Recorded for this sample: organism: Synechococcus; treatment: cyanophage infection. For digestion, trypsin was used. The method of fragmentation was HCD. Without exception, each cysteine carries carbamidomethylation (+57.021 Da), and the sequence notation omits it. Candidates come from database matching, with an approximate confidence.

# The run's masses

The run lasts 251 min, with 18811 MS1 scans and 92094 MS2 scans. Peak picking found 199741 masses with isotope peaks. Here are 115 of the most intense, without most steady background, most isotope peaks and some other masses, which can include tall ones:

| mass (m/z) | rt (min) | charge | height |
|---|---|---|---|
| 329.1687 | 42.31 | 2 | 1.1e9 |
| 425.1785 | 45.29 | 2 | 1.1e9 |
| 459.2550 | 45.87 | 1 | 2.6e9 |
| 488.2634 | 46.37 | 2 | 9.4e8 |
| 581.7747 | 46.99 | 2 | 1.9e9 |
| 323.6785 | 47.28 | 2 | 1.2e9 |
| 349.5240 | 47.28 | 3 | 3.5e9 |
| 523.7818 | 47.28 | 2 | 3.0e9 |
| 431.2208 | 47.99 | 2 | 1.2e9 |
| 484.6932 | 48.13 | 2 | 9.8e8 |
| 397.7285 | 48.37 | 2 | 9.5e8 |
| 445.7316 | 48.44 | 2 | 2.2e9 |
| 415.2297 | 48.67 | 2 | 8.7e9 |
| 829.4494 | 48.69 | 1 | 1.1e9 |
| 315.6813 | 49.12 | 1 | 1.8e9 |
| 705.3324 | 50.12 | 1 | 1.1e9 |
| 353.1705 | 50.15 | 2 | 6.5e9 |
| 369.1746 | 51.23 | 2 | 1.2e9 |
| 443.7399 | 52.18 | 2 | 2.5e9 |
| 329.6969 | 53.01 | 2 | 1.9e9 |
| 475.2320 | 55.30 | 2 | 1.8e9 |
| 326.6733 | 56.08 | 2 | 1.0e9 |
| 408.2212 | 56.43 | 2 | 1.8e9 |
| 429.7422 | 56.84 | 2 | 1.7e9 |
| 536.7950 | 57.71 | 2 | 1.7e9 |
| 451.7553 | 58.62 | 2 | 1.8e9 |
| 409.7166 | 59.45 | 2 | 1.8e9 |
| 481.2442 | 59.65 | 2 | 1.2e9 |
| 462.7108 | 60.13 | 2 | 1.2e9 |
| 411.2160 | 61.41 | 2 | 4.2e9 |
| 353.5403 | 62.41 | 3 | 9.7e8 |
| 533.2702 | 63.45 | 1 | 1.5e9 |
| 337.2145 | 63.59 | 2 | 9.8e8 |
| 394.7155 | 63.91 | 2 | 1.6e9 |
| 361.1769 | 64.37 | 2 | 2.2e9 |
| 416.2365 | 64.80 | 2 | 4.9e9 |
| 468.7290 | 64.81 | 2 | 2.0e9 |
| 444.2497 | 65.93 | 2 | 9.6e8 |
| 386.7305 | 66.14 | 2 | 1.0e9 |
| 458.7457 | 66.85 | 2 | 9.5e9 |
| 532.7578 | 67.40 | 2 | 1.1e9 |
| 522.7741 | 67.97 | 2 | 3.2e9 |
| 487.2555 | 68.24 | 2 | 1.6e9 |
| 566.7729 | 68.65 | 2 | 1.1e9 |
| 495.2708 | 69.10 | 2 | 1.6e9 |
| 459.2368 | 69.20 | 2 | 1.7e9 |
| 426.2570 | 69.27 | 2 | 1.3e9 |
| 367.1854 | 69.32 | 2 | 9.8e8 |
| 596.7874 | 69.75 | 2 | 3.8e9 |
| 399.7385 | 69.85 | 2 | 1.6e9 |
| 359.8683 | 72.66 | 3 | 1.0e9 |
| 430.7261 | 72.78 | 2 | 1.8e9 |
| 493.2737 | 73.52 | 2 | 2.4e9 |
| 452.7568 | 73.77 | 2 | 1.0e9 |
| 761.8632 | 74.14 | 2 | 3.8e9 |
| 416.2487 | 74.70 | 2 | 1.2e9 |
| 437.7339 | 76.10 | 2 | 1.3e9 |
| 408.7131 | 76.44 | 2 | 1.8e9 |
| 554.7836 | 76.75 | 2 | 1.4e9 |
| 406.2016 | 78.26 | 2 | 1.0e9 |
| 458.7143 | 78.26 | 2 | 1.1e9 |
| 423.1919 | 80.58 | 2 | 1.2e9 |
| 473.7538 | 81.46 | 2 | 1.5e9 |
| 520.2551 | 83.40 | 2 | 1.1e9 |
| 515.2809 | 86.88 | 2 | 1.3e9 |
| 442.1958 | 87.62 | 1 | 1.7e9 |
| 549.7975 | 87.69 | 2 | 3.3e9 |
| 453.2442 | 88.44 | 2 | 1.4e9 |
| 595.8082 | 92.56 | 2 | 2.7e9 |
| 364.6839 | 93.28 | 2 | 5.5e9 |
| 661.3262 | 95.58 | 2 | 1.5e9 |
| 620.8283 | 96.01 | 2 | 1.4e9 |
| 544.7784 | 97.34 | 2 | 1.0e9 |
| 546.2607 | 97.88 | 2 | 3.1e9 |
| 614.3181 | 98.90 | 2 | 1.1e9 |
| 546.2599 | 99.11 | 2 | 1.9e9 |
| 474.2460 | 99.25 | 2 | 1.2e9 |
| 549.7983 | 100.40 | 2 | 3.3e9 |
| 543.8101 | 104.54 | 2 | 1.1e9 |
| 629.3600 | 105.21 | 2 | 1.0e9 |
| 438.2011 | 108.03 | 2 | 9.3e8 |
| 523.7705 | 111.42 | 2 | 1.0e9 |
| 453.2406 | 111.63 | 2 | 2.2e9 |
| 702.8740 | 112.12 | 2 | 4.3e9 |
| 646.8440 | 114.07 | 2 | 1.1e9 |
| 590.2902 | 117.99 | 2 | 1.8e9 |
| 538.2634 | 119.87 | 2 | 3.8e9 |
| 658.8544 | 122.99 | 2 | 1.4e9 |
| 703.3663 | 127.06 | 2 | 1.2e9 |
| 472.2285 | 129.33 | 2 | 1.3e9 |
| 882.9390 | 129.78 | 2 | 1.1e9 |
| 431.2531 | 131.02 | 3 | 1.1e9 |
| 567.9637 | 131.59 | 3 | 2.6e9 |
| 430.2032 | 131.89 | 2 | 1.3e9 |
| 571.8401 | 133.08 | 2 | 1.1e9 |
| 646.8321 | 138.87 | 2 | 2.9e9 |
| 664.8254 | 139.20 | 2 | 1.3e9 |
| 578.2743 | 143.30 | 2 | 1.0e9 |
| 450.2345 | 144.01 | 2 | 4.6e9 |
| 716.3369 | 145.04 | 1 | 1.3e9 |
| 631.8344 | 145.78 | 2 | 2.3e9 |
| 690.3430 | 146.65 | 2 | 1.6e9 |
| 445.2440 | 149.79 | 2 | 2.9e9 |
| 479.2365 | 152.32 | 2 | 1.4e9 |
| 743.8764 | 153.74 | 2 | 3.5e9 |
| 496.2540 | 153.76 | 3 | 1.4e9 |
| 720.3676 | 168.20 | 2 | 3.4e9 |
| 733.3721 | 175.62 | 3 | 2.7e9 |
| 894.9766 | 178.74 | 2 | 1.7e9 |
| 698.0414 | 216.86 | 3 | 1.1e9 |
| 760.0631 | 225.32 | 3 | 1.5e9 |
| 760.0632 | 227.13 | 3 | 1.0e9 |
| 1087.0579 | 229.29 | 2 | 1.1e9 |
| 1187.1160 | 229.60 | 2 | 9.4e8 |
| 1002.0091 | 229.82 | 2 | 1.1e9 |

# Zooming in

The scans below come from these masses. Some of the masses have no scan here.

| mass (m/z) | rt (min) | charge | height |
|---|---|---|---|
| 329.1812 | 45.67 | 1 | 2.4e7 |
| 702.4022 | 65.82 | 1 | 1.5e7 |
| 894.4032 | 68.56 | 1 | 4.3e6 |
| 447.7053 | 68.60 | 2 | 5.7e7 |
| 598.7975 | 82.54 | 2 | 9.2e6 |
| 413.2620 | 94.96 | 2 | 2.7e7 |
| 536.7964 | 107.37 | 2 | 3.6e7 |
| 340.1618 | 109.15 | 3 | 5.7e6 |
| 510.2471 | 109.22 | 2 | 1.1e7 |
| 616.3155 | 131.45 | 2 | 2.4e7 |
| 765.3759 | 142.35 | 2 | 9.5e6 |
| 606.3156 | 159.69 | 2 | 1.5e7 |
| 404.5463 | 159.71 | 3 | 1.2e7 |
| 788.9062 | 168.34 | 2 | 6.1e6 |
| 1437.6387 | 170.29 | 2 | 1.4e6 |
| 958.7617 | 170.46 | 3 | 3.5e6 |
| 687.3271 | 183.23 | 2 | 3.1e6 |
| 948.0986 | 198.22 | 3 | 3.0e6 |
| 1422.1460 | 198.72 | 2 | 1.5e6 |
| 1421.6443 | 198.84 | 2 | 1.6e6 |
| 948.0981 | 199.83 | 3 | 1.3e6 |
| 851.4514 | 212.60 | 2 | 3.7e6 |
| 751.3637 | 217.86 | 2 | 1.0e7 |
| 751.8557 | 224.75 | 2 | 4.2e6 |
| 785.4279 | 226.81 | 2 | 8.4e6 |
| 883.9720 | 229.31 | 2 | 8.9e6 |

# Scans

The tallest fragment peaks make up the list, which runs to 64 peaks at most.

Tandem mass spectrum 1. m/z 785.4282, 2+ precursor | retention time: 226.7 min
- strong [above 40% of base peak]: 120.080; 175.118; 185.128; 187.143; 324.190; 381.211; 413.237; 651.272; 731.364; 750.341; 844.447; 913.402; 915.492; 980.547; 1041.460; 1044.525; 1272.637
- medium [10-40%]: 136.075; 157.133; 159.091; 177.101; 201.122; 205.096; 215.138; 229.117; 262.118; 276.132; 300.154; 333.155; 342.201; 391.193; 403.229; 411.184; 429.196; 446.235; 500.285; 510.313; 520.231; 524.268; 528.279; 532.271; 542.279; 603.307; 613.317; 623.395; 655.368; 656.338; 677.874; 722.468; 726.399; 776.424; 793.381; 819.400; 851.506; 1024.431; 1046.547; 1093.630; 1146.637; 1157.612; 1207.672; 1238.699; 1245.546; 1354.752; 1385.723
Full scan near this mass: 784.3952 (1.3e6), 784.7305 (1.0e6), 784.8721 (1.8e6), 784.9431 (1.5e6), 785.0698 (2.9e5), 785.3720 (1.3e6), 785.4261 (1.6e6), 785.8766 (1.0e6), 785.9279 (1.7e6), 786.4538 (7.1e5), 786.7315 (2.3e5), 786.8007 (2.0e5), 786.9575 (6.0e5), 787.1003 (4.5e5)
Call: no reliable match

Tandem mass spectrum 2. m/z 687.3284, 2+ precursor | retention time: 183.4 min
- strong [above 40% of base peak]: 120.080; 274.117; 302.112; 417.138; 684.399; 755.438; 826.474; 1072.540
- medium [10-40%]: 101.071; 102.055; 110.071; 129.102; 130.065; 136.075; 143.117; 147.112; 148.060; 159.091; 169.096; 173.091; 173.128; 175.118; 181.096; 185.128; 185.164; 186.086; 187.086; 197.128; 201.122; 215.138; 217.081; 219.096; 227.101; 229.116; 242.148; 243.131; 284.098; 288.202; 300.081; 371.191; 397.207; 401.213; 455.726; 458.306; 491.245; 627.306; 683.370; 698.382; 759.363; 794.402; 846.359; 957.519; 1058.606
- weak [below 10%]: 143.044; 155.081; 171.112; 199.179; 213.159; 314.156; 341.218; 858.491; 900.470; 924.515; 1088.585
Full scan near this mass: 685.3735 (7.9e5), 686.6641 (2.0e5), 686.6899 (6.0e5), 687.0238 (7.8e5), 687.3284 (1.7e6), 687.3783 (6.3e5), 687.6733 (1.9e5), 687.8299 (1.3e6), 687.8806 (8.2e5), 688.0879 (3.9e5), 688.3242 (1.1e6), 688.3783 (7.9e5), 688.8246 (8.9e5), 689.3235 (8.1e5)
Call: DWDMAAPEAVLR (firm)
Assigned peaks: y1 = 175.118, y2 = 288.202, y4 = 458.306, y6 = 684.399, y7 = 755.438, y8 = 826.474, y9 = 957.519, y10 = 1072.540, b2 = 302.112, b3 = 417.138, b2-H2O = 284.098, a2 = 274.117, internal-AV-CO = 143.117, internal-AP = 169.096, internal-AV = 171.112, internal-VL-CO = 185.164, internal-VL = 213.159, internal-PE = 227.101, internal-PEAV = 397.207, immonium E = 102.055, immonium W = 159.091

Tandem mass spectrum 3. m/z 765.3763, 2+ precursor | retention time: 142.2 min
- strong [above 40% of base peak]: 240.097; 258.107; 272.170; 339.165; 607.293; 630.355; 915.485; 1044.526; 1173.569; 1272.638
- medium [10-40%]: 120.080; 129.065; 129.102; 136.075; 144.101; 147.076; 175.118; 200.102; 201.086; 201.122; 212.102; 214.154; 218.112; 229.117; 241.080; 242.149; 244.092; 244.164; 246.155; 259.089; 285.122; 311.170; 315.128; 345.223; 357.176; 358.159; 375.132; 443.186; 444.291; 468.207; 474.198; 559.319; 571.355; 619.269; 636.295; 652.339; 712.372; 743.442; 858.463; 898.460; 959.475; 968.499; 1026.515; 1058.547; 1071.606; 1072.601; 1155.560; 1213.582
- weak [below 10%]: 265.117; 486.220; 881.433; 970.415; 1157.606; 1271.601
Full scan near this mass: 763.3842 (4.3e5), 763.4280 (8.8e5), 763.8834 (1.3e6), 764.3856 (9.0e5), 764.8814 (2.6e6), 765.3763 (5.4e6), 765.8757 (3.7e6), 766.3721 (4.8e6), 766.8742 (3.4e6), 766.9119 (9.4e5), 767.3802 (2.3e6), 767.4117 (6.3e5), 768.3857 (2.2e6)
Call: EQVEEGDIADVVAR (firm)
Assigned peaks: y1 = 175.118, y2 = 246.155, y3 = 345.223, y4 = 444.291, y5 = 559.319, y6 = 630.355, y7 = 743.442, y8 = 858.463, y9 = 915.485, y10 = 1044.526, y11 = 1173.569, y12 = 1272.638, b2 = 258.107, b3 = 357.176, b4 = 486.220, y9-NH3 = 898.460, y10-H2O = 1026.515, y11-H2O = 1155.560, b2-H2O = 240.097, b2-NH3 = 241.080, b3-H2O = 339.165, b4-H2O = 468.207, internal-VE-CO = 201.122, internal-VE = 229.117, internal-VEE = 358.159

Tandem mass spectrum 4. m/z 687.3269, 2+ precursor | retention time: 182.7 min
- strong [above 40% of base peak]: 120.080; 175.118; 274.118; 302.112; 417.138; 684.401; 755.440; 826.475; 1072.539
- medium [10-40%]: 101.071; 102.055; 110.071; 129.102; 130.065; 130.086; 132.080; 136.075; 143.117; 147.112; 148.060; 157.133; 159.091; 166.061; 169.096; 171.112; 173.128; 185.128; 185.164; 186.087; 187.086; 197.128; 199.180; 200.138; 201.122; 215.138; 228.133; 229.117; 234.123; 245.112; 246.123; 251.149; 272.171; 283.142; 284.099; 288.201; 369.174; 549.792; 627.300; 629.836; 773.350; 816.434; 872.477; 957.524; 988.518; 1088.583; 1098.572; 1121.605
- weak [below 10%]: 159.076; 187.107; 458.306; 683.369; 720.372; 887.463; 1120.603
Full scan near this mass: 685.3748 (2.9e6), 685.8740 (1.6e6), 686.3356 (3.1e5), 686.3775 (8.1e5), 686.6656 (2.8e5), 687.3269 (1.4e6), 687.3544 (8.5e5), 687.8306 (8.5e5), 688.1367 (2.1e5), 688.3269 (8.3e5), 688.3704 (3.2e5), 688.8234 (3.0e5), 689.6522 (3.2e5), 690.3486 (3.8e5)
The same precursor as scan 2. The peaks in common include that scan's b3, y1, y2, y4, y6, y7, y8 and y10.
Call: DWDMAAPEAVLR (firm)
Assigned peaks: y1 = 175.118, y2 = 288.201, y4 = 458.306, y6 = 684.401, y7 = 755.440, y8 = 826.475, y10 = 1072.539, b2 = 302.112, b3 = 417.138, b2-H2O = 284.099, a2 = 274.118, internal-AV-CO = 143.117, internal-AP = 169.096, internal-AV = 171.112, internal-AAPE = 369.174, immonium E = 102.055, immonium W = 159.091

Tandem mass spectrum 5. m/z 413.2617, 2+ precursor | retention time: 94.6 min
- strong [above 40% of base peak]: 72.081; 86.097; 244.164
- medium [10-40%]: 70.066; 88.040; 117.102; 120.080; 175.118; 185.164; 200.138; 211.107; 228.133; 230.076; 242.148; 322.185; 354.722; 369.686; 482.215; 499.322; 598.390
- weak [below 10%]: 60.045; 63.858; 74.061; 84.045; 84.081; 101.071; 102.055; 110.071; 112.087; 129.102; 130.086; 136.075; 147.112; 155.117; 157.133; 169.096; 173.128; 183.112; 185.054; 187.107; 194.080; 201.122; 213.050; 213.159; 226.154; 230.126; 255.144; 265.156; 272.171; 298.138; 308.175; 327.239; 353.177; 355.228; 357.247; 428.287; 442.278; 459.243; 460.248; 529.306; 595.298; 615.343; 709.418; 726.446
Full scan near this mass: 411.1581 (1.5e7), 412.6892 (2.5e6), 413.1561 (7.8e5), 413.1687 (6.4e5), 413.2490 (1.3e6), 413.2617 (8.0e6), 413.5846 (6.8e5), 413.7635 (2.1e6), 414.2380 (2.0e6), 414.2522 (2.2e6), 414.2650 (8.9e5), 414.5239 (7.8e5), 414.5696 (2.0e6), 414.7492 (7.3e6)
Call: VQVAALPK (firm)
Assigned peaks: y1 = 147.112, y2 = 244.164, y3 = 357.247, y4 = 428.287, y5 = 499.322, y6 = 598.390, y7 = 726.446, b2 = 228.133, y1-H2O = 129.102, y1-NH3 = 130.086, y2-H2O = 226.154, y7-NH3 = 709.418, b2-NH3 = 211.107, a2 = 200.138, internal-VAA = 242.148, immonium P = 70.066, immonium V = 72.081, immonium Q-NH3 = 84.045, immonium K-NH3 = 84.081, immonium L/I = 86.097, immonium Q = 101.071

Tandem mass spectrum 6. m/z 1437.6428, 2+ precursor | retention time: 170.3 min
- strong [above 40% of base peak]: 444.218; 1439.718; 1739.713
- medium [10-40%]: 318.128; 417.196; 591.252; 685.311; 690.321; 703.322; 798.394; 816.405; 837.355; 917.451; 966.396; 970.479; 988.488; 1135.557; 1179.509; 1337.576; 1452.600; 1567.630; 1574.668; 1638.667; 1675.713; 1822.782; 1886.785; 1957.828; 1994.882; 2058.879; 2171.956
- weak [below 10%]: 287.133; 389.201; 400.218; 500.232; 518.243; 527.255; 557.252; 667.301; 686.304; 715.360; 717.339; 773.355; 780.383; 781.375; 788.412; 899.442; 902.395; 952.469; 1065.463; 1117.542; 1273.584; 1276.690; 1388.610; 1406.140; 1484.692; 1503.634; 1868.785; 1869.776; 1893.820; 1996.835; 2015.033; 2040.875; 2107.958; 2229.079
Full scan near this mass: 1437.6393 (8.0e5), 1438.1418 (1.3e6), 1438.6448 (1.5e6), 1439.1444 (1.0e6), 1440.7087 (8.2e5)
Call: TTDVTGQITAFTADDGTNVEM(ox)VM(ox)PGDR (firm)
Assigned peaks: y4 = 444.218, y5 = 591.252, y6 = 690.321, y7 = 837.355, y8 = 966.396, y9 = 1065.463, y10 = 1179.509, y12 = 1337.576, y13 = 1452.600, y14 = 1567.630, y15 = 1638.667, y16 = 1739.713, y17 = 1886.785, y18 = 1957.828, y19 = 2058.879, y20 = 2171.956, b3 = 318.128, b4 = 417.196, b5 = 518.243, b7 = 703.322, b8 = 816.405, b9 = 917.451, b10 = 988.488, b11 = 1135.557, y5-CH4SO = 527.255, y7-CH4SO = 773.355, y8-CH4SO = 902.395, y12-CH4SO = 1273.584, y13-CH4SO = 1388.610, y14-CH4SO = 1503.634, y15-CH4SO = 1574.668, y16-CH4SO = 1675.713, y17-CH4SO = 1822.782, y17-H2O = 1868.785, y18-CH4SO = 1893.820, y20-CH4SO = 2107.958, b5-H2O = 500.232, b6-H2O = 557.252, b7-H2O = 685.311, b8-H2O = 798.394, b9-H2O = 899.442, b10-H2O = 970.479, b11-H2O = 1117.542, a4 = 389.201, a8 = 788.412, internal-TGQ = 287.133, internal-TGQI = 400.218, y17-H2O 13C = 1869.776

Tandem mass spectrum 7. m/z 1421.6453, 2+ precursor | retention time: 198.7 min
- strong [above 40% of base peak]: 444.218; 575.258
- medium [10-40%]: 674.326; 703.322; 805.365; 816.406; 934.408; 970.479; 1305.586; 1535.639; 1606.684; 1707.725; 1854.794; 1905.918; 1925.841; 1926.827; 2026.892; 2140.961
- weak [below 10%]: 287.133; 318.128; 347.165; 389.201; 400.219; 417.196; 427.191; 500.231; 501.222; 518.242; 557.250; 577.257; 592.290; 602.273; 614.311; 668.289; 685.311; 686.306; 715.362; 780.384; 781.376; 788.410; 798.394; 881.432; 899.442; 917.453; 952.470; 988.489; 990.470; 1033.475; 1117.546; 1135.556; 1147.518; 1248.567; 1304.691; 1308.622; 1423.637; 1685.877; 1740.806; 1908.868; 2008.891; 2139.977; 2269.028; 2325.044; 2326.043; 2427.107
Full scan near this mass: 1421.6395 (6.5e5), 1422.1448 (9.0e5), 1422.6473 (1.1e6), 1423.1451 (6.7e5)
Compared with scan 6, this peptide measures about 32.00 Da lighter. Shared peaks include scan 6's b4, b5, b7, b8, b9, b10, b11 and y4. Moved by the same mass: that scan's y7 to 805.365, y8 to 934.408, y9 to 1033.475, y10 to 1147.518, y12 to 1305.586.
Call: TTDVTGQITAFTADDGTNVEMVMPGDR (firm)
Assigned peaks: y3 = 347.165, y4 = 444.218, y6 = 674.326, y7 = 805.365, y8 = 934.408, y9 = 1033.475, y10 = 1147.518, y11 = 1248.567, y12 = 1305.586, y14 = 1535.639, y15 = 1606.684, y16 = 1707.725, y17 = 1854.794, y18 = 1925.841, y19 = 2026.892, y20 = 2139.977, y22 = 2325.044, b3 = 318.128, b4 = 417.196, b5 = 518.242, b7 = 703.322, b8 = 816.406, b9 = 917.453, b10 = 988.489, b11 = 1135.556, b19 = 1908.868, y4-NH3 = 427.191, b5-H2O = 500.231, b6-H2O = 557.250, b7-H2O = 685.311, b8-H2O = 798.394, b9-H2O = 899.442, b10-H2O = 970.479, b11-H2O = 1117.546, a4 = 389.201, a8 = 788.410, internal-TGQ = 287.133, internal-TGQI = 400.219, y22 13C = 2326.043

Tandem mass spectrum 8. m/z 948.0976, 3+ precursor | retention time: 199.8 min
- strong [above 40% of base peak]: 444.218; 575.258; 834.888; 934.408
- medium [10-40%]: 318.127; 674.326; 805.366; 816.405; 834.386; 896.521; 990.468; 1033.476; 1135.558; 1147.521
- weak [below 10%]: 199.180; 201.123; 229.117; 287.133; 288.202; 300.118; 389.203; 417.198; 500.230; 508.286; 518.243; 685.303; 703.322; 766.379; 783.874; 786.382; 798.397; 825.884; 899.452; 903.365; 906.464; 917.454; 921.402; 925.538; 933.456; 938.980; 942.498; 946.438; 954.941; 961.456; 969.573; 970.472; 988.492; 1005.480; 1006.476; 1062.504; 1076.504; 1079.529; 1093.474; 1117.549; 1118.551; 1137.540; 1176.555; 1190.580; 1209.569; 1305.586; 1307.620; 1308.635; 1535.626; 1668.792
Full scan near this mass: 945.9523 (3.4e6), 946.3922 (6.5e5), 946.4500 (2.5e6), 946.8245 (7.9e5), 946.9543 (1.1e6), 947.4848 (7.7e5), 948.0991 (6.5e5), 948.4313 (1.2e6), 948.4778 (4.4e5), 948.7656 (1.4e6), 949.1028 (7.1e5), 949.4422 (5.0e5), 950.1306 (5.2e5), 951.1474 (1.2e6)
Same neutral mass as scan 7, in a different charge state. Shared peaks include scan 7's y4, y6, y7, y8, y9, y10, y12 and y14.
Call: TTDVTGQITAFTADDGTNVEMVMPGDR (firm)
Assigned peaks: y4 = 444.218, y6 = 674.326, y7 = 805.366, y8 = 934.408, y9 = 1033.476, y10 = 1147.521, y12 = 1305.586, y14 = 1535.626, b3 = 318.127, b4 = 417.198, b5 = 518.243, b7 = 703.322, b8 = 816.405, b9 = 917.454, b10 = 988.492, b11 = 1135.558, b3-H2O = 300.118, b5-H2O = 500.230, b8-H2O = 798.397, b9-H2O = 899.452, b10-H2O = 970.472, b11-H2O = 1117.549, a4 = 389.203, internal-VT = 201.123, internal-VE = 229.117, internal-TGQ = 287.133, b11-H2O 13C = 1118.551

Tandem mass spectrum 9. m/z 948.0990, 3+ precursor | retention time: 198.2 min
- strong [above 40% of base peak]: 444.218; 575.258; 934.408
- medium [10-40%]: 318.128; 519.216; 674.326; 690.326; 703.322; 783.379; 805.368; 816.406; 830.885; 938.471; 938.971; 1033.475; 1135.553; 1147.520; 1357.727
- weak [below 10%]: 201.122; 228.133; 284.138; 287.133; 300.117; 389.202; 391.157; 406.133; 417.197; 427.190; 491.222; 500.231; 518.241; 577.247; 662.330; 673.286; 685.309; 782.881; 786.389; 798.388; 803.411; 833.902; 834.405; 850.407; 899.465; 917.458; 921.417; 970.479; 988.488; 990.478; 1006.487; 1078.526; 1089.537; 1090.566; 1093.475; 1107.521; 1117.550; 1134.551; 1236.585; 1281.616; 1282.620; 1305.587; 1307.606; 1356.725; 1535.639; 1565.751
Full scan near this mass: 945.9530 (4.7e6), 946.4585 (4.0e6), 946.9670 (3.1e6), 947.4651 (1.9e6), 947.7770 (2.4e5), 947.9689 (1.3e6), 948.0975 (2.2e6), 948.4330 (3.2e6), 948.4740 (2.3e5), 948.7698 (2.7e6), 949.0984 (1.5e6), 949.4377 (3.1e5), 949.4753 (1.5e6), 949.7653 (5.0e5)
Same neutral mass as scan 7, in a different charge state. Recurring here: scan 7's y4, y6, y7, y8, y9, y10, y12 and y14.
Call: TTDVTGQITAFTADDGTNVEMVMPGDR (firm)
Assigned peaks: y4 = 444.218, y6 = 674.326, y7 = 805.368, y8 = 934.408, y9 = 1033.475, y10 = 1147.520, y12 = 1305.587, y14 = 1535.639, b3 = 318.128, b4 = 417.197, b5 = 518.241, b6 = 575.258, b7 = 703.322, b8 = 816.406, b9 = 917.458, b10 = 988.488, b11 = 1135.553, y4-NH3 = 427.190, b3-H2O = 300.117, b5-H2O = 500.231, b7-H2O = 685.309, b8-H2O = 798.388, b10-H2O = 970.479, b11-H2O = 1117.550, a4 = 389.202, internal-VT = 201.122, internal-TGQ = 287.133

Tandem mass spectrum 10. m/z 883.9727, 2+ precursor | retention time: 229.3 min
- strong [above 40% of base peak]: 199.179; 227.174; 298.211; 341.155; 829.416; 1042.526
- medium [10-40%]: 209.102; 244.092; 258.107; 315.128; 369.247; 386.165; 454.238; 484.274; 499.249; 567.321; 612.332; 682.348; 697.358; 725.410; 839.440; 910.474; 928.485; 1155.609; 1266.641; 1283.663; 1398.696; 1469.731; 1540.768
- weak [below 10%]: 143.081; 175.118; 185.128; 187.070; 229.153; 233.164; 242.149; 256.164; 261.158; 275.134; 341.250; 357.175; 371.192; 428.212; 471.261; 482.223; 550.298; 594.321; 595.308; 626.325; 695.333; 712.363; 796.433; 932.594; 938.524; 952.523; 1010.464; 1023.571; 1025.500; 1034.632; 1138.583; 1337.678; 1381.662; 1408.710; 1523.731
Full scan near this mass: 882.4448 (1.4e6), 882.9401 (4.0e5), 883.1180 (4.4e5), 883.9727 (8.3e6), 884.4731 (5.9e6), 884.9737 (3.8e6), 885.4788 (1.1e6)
Call: LIAADQLNVFDLLHAN (firm)
Assigned peaks: y3 = 341.155, y4 = 454.238, y5 = 567.321, y6 = 682.348, y7 = 829.416, y8 = 928.485, y9 = 1042.526, y10 = 1155.609, y11 = 1283.663, y12 = 1398.696, y13 = 1469.731, y14 = 1540.768, b2 = 227.174, b3 = 298.211, b4 = 369.247, b5 = 484.274, b6 = 612.332, b7 = 725.410, b9 = 938.524, y2-NH3 = 187.070, y5-NH3 = 550.298, y8-H2O = 910.474, y9-NH3 = 1025.500, y10-NH3 = 1138.583, y11-NH3 = 1266.641, y12-NH3 = 1381.662, y14-NH3 = 1523.731, b6-H2O = 594.321, b6-NH3 = 595.308, a2 = 199.179, a4 = 341.250, internal-AA = 143.081, internal-IA = 185.128, internal-HA = 209.102, internal-QL = 242.149, internal-DQ = 244.092, internal-IAA = 256.164, internal-AAD = 258.107, internal-ADQ = 315.128, internal-DQL = 357.175, internal-IAAD = 371.192, internal-AADQ = 386.165, internal-ADQL = 428.212

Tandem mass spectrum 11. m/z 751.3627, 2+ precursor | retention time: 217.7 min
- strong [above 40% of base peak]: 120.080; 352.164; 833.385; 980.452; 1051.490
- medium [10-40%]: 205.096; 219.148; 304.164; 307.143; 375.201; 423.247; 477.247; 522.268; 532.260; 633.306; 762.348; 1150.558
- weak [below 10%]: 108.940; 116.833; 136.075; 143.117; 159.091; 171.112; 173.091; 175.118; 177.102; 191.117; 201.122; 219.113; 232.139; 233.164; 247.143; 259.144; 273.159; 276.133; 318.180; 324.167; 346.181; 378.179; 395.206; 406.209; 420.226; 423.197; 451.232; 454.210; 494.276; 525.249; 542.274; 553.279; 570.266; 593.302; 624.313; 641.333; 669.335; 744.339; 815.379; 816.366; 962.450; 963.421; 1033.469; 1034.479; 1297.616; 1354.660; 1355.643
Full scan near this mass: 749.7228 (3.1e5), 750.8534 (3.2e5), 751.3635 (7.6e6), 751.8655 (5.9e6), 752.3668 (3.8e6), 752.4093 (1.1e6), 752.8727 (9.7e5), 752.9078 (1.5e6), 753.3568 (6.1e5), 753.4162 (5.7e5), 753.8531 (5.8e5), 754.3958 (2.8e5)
Call: FGFVAFAETWNGR (firm)
Assigned peaks: y1 = 175.118, y2 = 232.139, y3 = 346.181, y4 = 532.260, y5 = 633.306, y6 = 762.348, y7 = 833.385, y8 = 980.452, y9 = 1051.490, y10 = 1150.558, y11 = 1297.616, b2 = 205.096, b3 = 352.164, b4 = 451.232, b5 = 522.268, b6 = 669.335, y6-H2O = 744.339, y7-H2O = 815.379, y7-NH3 = 816.366, y8-H2O = 962.450, y8-NH3 = 963.421, a2 = 177.102, a3 = 324.167, a5 = 494.276, internal-VA-CO = 143.117, internal-VA = 171.112, internal-AF-CO = 191.117, internal-AF = 219.113, internal-FV-CO = 219.148, internal-FV = 247.143, internal-GFV = 304.164, internal-FVA = 318.180, internal-GFVA = 375.201, immonium F = 120.080, immonium W = 159.091

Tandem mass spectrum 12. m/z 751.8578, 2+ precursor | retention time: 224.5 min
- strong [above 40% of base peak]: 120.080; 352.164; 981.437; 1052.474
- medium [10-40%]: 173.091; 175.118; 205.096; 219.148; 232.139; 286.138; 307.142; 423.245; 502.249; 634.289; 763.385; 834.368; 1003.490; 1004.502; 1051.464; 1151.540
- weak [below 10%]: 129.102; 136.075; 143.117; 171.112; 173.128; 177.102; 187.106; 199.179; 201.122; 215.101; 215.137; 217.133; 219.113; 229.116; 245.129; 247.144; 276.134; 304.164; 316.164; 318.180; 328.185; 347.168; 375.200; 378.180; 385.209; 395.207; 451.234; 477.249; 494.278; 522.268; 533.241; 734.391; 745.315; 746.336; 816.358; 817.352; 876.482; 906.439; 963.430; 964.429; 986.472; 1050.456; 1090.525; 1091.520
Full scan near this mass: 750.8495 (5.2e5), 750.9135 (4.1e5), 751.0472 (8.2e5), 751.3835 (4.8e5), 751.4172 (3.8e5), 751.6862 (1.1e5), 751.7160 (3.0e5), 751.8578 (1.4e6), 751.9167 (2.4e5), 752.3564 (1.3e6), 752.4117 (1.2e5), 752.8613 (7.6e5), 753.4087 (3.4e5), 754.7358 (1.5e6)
Against scan 11, this peptide measures about 0.99 Da heavier. Shared peaks include scan 11's b2, b3, b4, b5, y1 and y2. Moved by the same mass: scan 11's y3 to 347.168, y4 to 533.241, y5 to 634.289, y7 to 834.368, y8 to 981.437.
Call: FGFVAFAETWN(deam)GR (firm)
Assigned peaks: y1 = 175.118, y2 = 232.139, y3 = 347.168, y4 = 533.241, y5 = 634.289, y7 = 834.368, y8 = 981.437, y9 = 1052.474, y10 = 1151.540, b2 = 205.096, b3 = 352.164, b4 = 451.234, b5 = 522.268, y6-H2O = 745.315, y7-H2O = 816.358, y8-H2O = 963.430, a2 = 177.102, internal-VA-CO = 143.117, internal-VA = 171.112, internal-AF = 219.113, internal-FV-CO = 219.148, internal-FV = 247.144, internal-GFV = 304.164, internal-FVA = 318.180, internal-GFVA = 375.200, immonium F = 120.080, y8-H2O 13C = 964.429

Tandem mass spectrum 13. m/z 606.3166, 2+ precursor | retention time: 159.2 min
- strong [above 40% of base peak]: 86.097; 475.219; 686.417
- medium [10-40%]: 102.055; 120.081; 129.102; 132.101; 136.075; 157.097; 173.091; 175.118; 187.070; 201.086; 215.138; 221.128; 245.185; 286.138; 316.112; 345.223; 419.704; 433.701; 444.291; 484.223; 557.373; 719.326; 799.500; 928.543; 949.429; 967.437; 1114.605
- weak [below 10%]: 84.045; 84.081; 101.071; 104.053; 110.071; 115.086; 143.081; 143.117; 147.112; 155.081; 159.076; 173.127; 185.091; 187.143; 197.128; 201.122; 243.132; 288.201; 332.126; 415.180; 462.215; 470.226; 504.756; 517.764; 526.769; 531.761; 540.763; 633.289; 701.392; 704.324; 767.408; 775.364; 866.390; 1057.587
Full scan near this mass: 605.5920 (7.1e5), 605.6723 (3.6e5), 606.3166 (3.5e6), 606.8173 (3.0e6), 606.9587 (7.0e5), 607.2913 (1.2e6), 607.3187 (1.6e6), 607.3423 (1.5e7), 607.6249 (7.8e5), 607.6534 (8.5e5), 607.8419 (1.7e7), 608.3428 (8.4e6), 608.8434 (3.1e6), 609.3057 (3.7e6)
Call: AEMLHHFTIL (firm)
Assigned peaks: y1 = 132.101, y2 = 245.185, b2 = 201.086, b3 = 332.126, b6 = 719.326, b7 = 866.390, b7 2+ = 433.701, b8 = 967.437, b8 2+ = 484.223, b9 2+ = 540.763, b8-H2O = 949.429, b8-H2O 2+ = 475.219, b9-H2O 2+ = 531.761, a2 = 173.091, internal-TI-CO = 187.143, internal-TI-H2O = 197.128, internal-TI = 215.138, immonium E-H2O = 84.045, immonium L/I = 86.097, immonium E = 102.055, immonium M = 104.053, immonium H = 110.071, immonium F = 120.081

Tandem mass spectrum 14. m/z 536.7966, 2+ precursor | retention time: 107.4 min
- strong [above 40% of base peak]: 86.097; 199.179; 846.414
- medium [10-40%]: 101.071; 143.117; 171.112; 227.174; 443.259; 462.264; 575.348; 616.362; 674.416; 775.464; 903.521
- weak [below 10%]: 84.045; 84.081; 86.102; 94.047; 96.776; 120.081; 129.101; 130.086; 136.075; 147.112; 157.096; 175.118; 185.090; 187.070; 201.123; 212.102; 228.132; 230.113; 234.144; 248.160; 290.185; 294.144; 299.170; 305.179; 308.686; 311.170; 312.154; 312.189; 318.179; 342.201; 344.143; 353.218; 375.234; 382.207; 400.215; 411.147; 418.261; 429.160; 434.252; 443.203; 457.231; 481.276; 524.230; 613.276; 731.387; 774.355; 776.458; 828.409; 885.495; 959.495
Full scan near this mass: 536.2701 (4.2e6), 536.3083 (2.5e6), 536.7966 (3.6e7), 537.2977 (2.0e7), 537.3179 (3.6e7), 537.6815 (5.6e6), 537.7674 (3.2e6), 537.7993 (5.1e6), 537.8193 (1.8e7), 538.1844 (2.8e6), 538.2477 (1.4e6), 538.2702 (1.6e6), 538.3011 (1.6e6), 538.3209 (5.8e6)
Call: LLDDPTIASK (firm)
Assigned peaks: y1 = 147.112, y2 = 234.144, y3 = 305.179, y4 = 418.261, y6 = 616.362, y6 2+ = 308.686, y7 = 731.387, y8 = 846.414, y9 = 959.495, b2 = 227.174, b3 = 342.201, b4 = 457.231, y1-H2O = 129.101, y1-NH3 = 130.086, y8-H2O = 828.409, a2 = 199.179, internal-PTI = 312.189, internal-LDD = 344.143, internal-DDPT = 429.160, immonium K-NH3 = 84.081, immonium L/I = 86.097

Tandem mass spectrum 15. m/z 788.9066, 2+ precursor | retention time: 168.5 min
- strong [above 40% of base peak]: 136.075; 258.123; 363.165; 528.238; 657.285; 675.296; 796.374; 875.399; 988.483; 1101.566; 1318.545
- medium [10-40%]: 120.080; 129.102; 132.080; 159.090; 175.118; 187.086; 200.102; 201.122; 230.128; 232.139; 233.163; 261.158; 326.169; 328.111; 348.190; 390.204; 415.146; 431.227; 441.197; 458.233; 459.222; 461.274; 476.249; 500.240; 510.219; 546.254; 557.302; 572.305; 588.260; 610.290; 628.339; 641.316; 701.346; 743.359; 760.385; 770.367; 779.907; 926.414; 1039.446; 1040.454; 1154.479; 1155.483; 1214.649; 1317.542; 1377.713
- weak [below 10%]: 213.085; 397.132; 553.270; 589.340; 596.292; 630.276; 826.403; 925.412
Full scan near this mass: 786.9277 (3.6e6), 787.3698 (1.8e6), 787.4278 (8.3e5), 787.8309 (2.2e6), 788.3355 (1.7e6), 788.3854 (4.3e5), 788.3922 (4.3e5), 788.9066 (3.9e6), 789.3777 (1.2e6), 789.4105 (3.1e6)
Call: QAYLLLSCAPVEGR (firm)
Assigned peaks: y1 = 175.118, y2 = 232.139, y5 = 557.302, y6 = 628.339, y8 = 875.399, y9 = 988.483, y10 = 1101.566, y11 = 1214.649, y12 = 1377.713, b2 = 200.102, b3 = 363.165, b4 = 476.249, b4-H2O = 458.233, b4-NH3 = 459.222, b5-NH3 = 572.305, precursor-H2O 2+ = 779.907, internal-LS = 201.122, internal-PVE = 326.169, internal-AYL = 348.190, internal-AYLL = 461.274, immonium Y = 136.075

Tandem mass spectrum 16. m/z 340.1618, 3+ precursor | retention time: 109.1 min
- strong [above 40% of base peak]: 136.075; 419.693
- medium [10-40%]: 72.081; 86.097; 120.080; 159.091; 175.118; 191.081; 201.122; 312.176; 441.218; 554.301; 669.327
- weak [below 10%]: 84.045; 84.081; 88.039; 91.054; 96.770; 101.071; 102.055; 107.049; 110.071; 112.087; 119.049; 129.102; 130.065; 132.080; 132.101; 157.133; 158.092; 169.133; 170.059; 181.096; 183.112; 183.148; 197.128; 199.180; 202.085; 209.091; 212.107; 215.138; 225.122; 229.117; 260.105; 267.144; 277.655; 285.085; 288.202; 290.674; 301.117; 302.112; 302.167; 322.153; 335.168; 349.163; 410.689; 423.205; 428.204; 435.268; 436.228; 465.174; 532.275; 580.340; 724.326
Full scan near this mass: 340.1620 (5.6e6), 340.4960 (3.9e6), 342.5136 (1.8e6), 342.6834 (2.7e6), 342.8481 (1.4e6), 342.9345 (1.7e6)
Call: YWDIEHR (firm)
Assigned peaks: y1 = 175.118, y2 = 312.176, y3 = 441.218, y4 = 554.301, y4 2+ = 277.655, y5 = 669.327, y5 2+ = 335.168, y6 2+ = 428.204, b3 = 465.174, y1-NH3 = 158.092, y3-H2O = 423.205, y3-H2O 2+ = 212.107, y6-NH3 2+ = 419.693, a2 = 322.153, internal-DI-CO = 201.122, internal-DI = 229.117, internal-WD = 302.112, immonium E-H2O = 84.045, immonium L/I = 86.097, immonium D = 88.039, immonium E = 102.055, immonium H = 110.071, immonium R-NH3 = 112.087, immonium Y = 136.075, immonium W = 159.091

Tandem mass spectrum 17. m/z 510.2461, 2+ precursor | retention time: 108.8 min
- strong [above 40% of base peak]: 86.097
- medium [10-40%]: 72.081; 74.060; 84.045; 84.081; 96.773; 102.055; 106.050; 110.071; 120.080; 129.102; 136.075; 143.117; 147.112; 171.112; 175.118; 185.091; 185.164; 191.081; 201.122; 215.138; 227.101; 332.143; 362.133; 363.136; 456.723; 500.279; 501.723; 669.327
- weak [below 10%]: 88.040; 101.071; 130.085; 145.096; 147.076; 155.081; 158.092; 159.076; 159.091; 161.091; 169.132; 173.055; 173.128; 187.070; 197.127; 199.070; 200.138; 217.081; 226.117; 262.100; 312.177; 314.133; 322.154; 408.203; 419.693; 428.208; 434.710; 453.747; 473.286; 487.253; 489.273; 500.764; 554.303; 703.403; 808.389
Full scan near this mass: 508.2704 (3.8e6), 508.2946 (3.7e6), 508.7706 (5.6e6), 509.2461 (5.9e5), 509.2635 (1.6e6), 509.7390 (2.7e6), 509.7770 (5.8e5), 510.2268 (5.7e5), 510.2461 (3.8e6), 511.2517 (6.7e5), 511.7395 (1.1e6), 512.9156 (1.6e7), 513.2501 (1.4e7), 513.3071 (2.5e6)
Call: YWDIEHR picked at isotope +1 (fair)
Assigned peaks: y1 = 175.118, y2 = 312.177, y4 = 554.303, y5 = 669.327, y6 2+ = 428.208, y1-NH3 = 158.092, y6-NH3 2+ = 419.693, a2 = 322.154, immonium E-H2O = 84.045, immonium L/I = 86.097, immonium D = 88.040, immonium E = 102.055, immonium H = 110.071, immonium Y = 136.075, immonium W = 159.091

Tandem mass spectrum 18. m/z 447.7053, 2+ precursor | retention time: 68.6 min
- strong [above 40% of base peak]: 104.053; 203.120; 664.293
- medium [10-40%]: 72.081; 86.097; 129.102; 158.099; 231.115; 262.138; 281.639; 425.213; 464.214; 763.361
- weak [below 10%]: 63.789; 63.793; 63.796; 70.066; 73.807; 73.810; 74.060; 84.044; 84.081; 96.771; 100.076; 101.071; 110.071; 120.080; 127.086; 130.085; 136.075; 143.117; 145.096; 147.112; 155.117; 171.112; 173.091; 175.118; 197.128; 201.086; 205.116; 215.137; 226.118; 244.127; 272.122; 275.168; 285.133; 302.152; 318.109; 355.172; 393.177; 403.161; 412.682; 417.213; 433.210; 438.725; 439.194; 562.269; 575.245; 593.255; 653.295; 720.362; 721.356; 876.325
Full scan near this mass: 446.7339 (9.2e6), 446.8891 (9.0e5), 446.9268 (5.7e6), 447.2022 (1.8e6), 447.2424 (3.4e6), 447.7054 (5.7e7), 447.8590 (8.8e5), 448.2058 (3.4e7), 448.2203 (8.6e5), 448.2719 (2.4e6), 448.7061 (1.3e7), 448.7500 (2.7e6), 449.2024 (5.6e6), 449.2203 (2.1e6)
Call: MVAEAMDK (firm)
Assigned peaks: y1 = 147.112, y2 = 262.138, y3 = 393.177, y4 = 464.214, y5 = 593.255, y6 = 664.293, y7 = 763.361, b2 = 231.115, b3 = 302.152, y1-H2O = 129.102, y1-NH3 = 130.085, y2-H2O = 244.127, y5-H2O = 575.245, a2 = 203.120, precursor-NH3 2+ = 439.194, internal-VA-CO = 143.117, internal-VA = 171.112, internal-AE-CO = 173.091, internal-AE = 201.086, internal-AEA = 272.122, internal-AMD = 318.109, internal-AEAM = 403.161, immonium V = 72.081, immonium E-H2O = 84.044, immonium K-NH3 = 84.081, immonium M = 104.053

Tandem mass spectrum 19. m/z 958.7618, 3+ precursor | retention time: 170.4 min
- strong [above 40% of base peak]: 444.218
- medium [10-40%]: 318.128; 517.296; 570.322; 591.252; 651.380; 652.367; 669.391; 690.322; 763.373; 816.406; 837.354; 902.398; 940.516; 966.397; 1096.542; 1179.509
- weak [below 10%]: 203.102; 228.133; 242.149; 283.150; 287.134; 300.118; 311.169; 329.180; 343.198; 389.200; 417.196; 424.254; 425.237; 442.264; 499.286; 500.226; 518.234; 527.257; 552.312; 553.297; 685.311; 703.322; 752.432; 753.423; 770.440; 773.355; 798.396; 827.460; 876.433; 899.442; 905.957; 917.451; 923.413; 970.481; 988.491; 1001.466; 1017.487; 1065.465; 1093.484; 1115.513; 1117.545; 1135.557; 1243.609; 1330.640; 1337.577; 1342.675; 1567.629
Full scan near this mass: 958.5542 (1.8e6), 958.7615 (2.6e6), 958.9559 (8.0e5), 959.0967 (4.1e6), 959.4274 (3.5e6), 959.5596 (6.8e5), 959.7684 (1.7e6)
The same neutral mass as scan 6, at another charge and at about the same time. Shared peaks include scan 6's y5, y6, y7, y8, y9, y10, y12 and y14.
Call: TTDVTGQITAFTADDGTNVEM(ox)VM(ox)PGDR (firm)
Assigned peaks: y4 = 444.218, y5 = 591.252, y6 = 690.322, y7 = 837.354, y8 = 966.397, y9 = 1065.465, y10 = 1179.509, y12 = 1337.577, y14 = 1567.629, b2 = 203.102, b3 = 318.128, b4 = 417.196, b7 = 703.322, b8 = 816.406, b9 = 917.451, b10 = 988.491, b11 = 1135.557, y5-CH4SO = 527.257, y7-CH4SO = 773.355, y8-CH4SO = 902.398, y9-CH4SO = 1001.466, y10-CH4SO = 1115.513, b3-H2O = 300.118, b7-H2O = 685.311, b8-H2O = 798.396, b9-H2O = 899.442, b10-H2O = 970.481, b11-H2O = 1117.545, a4 = 389.200, internal-QI = 242.149, internal-TGQ = 287.134, internal-QIT = 343.198

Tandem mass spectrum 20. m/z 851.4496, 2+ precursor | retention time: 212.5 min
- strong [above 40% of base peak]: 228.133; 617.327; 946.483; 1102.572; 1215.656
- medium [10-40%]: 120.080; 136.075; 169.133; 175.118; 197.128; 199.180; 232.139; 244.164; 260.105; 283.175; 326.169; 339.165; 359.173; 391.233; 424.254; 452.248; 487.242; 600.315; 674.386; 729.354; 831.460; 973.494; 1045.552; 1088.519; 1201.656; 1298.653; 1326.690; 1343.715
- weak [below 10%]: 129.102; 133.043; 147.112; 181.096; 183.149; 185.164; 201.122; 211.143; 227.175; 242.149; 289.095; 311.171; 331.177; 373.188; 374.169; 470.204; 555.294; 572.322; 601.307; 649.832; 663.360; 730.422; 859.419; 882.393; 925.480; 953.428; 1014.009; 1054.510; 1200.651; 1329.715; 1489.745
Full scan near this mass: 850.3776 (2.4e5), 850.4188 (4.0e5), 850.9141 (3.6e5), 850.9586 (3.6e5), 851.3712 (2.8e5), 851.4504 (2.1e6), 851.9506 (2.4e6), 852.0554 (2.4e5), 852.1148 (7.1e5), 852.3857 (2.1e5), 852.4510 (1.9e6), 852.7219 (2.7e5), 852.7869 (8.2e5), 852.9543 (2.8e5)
Call: AGVMQLGVDTLPEFPK (firm)
Assigned peaks: y1 = 147.112, y2 = 244.164, y3 = 391.233, y5 = 617.327, y7 = 831.460, y8 = 946.483, y9 = 1045.552, y10 = 1102.572, y11 = 1215.656, y12 = 1343.715, b3 = 228.133, b4 = 359.173, b6 = 600.315, y1-H2O = 129.102, y12-NH3 = 1326.690, y12-H2O 2+ = 663.360, b5-NH3 = 470.204, a4 = 331.177, a6 = 572.322, internal-LP-CO = 183.149, internal-LP = 211.143, internal-QL = 242.149, internal-MQ = 260.105, internal-MQL = 373.188, internal-PEF = 374.169, immonium F = 120.080

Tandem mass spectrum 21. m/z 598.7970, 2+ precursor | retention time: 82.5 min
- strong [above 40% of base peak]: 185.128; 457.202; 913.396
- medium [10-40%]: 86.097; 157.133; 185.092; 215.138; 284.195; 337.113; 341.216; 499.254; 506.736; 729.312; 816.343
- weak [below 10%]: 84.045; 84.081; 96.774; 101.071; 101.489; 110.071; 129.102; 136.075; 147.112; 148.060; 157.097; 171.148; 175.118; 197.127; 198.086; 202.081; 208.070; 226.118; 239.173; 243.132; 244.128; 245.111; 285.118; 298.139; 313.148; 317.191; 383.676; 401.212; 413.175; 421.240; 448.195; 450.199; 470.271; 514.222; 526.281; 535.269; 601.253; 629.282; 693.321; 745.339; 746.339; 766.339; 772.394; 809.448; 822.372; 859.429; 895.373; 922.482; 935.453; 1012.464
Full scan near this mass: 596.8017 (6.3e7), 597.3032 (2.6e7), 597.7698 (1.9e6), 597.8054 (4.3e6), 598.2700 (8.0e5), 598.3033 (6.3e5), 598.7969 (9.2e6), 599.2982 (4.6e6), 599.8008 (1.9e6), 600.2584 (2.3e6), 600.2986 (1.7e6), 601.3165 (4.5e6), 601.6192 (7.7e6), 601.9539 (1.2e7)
Call: AIVPSGASTGAHE (firm)
Assigned peaks: y1 = 148.060, y2 = 285.118, y4 = 413.175, y5 = 514.222, y6 = 601.253, y8 = 729.312, y9 = 816.343, y10 = 913.396, y10 2+ = 457.202, y11 = 1012.464, y11 2+ = 506.736, b2 = 185.128, b3 = 284.195, y10-H2O 2+ = 448.195, a2 = 157.133, internal-PS-CO = 157.097, internal-PS = 185.092, internal-VP = 197.127, internal-PSGA = 313.148, immonium E-H2O = 84.045, immonium L/I = 86.097, immonium H = 110.071

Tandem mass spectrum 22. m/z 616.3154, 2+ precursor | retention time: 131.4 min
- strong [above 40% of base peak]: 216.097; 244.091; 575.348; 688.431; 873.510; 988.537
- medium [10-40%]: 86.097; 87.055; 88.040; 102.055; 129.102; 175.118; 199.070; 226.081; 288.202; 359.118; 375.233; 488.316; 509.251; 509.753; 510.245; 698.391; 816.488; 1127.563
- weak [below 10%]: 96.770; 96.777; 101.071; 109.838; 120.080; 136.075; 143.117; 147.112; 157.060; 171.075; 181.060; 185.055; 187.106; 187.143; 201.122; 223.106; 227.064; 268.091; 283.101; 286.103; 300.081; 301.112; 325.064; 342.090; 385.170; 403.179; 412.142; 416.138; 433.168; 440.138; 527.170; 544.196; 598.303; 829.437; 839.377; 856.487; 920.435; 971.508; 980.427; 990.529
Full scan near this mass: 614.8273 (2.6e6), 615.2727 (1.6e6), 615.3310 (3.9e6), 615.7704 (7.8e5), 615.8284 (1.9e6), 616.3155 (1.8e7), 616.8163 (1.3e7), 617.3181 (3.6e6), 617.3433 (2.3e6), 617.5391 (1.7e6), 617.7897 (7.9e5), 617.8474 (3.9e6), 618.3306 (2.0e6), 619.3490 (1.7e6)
Call: NEDGQLTLSVR (firm)
Assigned peaks: y1 = 175.118, y5 = 575.348, y6 = 688.431, y7 = 816.488, y8 = 873.510, y9 = 988.537, b2 = 244.091, b3 = 359.118, b4 = 416.138, b5 = 544.196, y8-NH3 = 856.487, y9-NH3 = 971.508, b2-H2O = 226.081, b2-NH3 = 227.064, b3-NH3 = 342.090, b5-NH3 = 527.170, a1 = 87.055, a2 = 216.097, internal-SV = 187.106, internal-LS = 201.122, internal-DGQ = 301.112, immonium L/I = 86.097, immonium D = 88.040, immonium Q = 101.071, immonium E = 102.055

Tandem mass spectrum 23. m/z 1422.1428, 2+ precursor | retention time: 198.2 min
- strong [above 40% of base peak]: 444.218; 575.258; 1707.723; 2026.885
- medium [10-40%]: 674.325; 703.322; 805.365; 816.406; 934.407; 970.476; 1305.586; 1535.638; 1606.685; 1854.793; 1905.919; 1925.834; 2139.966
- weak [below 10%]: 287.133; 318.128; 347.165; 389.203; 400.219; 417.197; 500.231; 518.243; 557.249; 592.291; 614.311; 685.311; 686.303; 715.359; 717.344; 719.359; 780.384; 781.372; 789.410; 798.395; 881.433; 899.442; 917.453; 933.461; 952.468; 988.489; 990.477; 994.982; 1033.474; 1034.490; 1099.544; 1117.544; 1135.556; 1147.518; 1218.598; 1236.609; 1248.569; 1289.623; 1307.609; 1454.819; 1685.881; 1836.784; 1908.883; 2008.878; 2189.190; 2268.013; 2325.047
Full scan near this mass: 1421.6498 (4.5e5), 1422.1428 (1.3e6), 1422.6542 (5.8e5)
Call: TTDVTGQITAFTADDGTNVEMVMPGDR picked at isotope +1 (firm)
Assigned peaks: y3 = 347.165, y4 = 444.218, y6 = 674.325, y7 = 805.365, y8 = 934.407, y9 = 1033.474, y10 = 1147.518, y11 = 1248.569, y12 = 1305.586, y14 = 1535.638, y15 = 1606.685, y16 = 1707.723, y17 = 1854.793, y18 = 1925.834, y19 = 2026.885, y20 = 2139.966, y22 = 2325.047, b3 = 318.128, b4 = 417.197, b5 = 518.243, b7 = 703.322, b8 = 816.406, b9 = 917.453, b10 = 988.489, b11 = 1135.556, b12 = 1236.609, b19 = 1908.883, b22 = 2268.013, y17-H2O = 1836.784, y19-H2O = 2008.878, b5-H2O = 500.231, b6-H2O = 557.249, b7-H2O = 685.311, b8-H2O = 798.395, b9-H2O = 899.442, b10-H2O = 970.476, b11-H2O = 1117.544, b12-H2O = 1218.598, b13-H2O = 1289.623, a4 = 389.203, internal-TGQ = 287.133, internal-TGQI = 400.219

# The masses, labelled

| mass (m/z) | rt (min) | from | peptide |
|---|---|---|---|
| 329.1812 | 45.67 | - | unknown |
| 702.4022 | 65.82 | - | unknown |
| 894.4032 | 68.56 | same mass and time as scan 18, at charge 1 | MVAEAMDK |
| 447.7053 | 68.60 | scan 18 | MVAEAMDK |
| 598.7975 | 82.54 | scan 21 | AIVPSGASTGAHE |
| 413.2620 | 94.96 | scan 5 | VQVAALPK |
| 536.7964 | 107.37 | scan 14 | LLDDPTIASK |
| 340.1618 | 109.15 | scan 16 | YWDIEHR |
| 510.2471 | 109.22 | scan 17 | YWDIEHR picked at isotope +1 (uncertain) |
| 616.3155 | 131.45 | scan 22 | NEDGQLTLSVR |
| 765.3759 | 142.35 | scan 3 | EQVEEGDIADVVAR |
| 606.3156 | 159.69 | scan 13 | AEMLHHFTIL |
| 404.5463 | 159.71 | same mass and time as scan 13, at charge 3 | AEMLHHFTIL |
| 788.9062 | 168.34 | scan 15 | QAYLLLSCAPVEGR |
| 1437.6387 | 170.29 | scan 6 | TTDVTGQITAFTADDGTNVEM(ox)VM(ox)PGDR |
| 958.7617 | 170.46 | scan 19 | TTDVTGQITAFTADDGTNVEM(ox)VM(ox)PGDR |
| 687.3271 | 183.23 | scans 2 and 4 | DWDMAAPEAVLR |
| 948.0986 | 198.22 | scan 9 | TTDVTGQITAFTADDGTNVEMVMPGDR |
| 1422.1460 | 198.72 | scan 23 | TTDVTGQITAFTADDGTNVEMVMPGDR picked at isotope +1 |
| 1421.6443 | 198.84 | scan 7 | TTDVTGQITAFTADDGTNVEMVMPGDR |
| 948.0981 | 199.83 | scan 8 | TTDVTGQITAFTADDGTNVEMVMPGDR |
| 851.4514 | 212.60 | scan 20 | AGVMQLGVDTLPEFPK |
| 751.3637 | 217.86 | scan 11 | FGFVAFAETWNGR |
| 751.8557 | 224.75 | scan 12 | FGFVAFAETWN(deam)GR |
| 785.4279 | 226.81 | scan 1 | unknown |
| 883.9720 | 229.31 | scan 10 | LIAADQLNVFDLLHAN |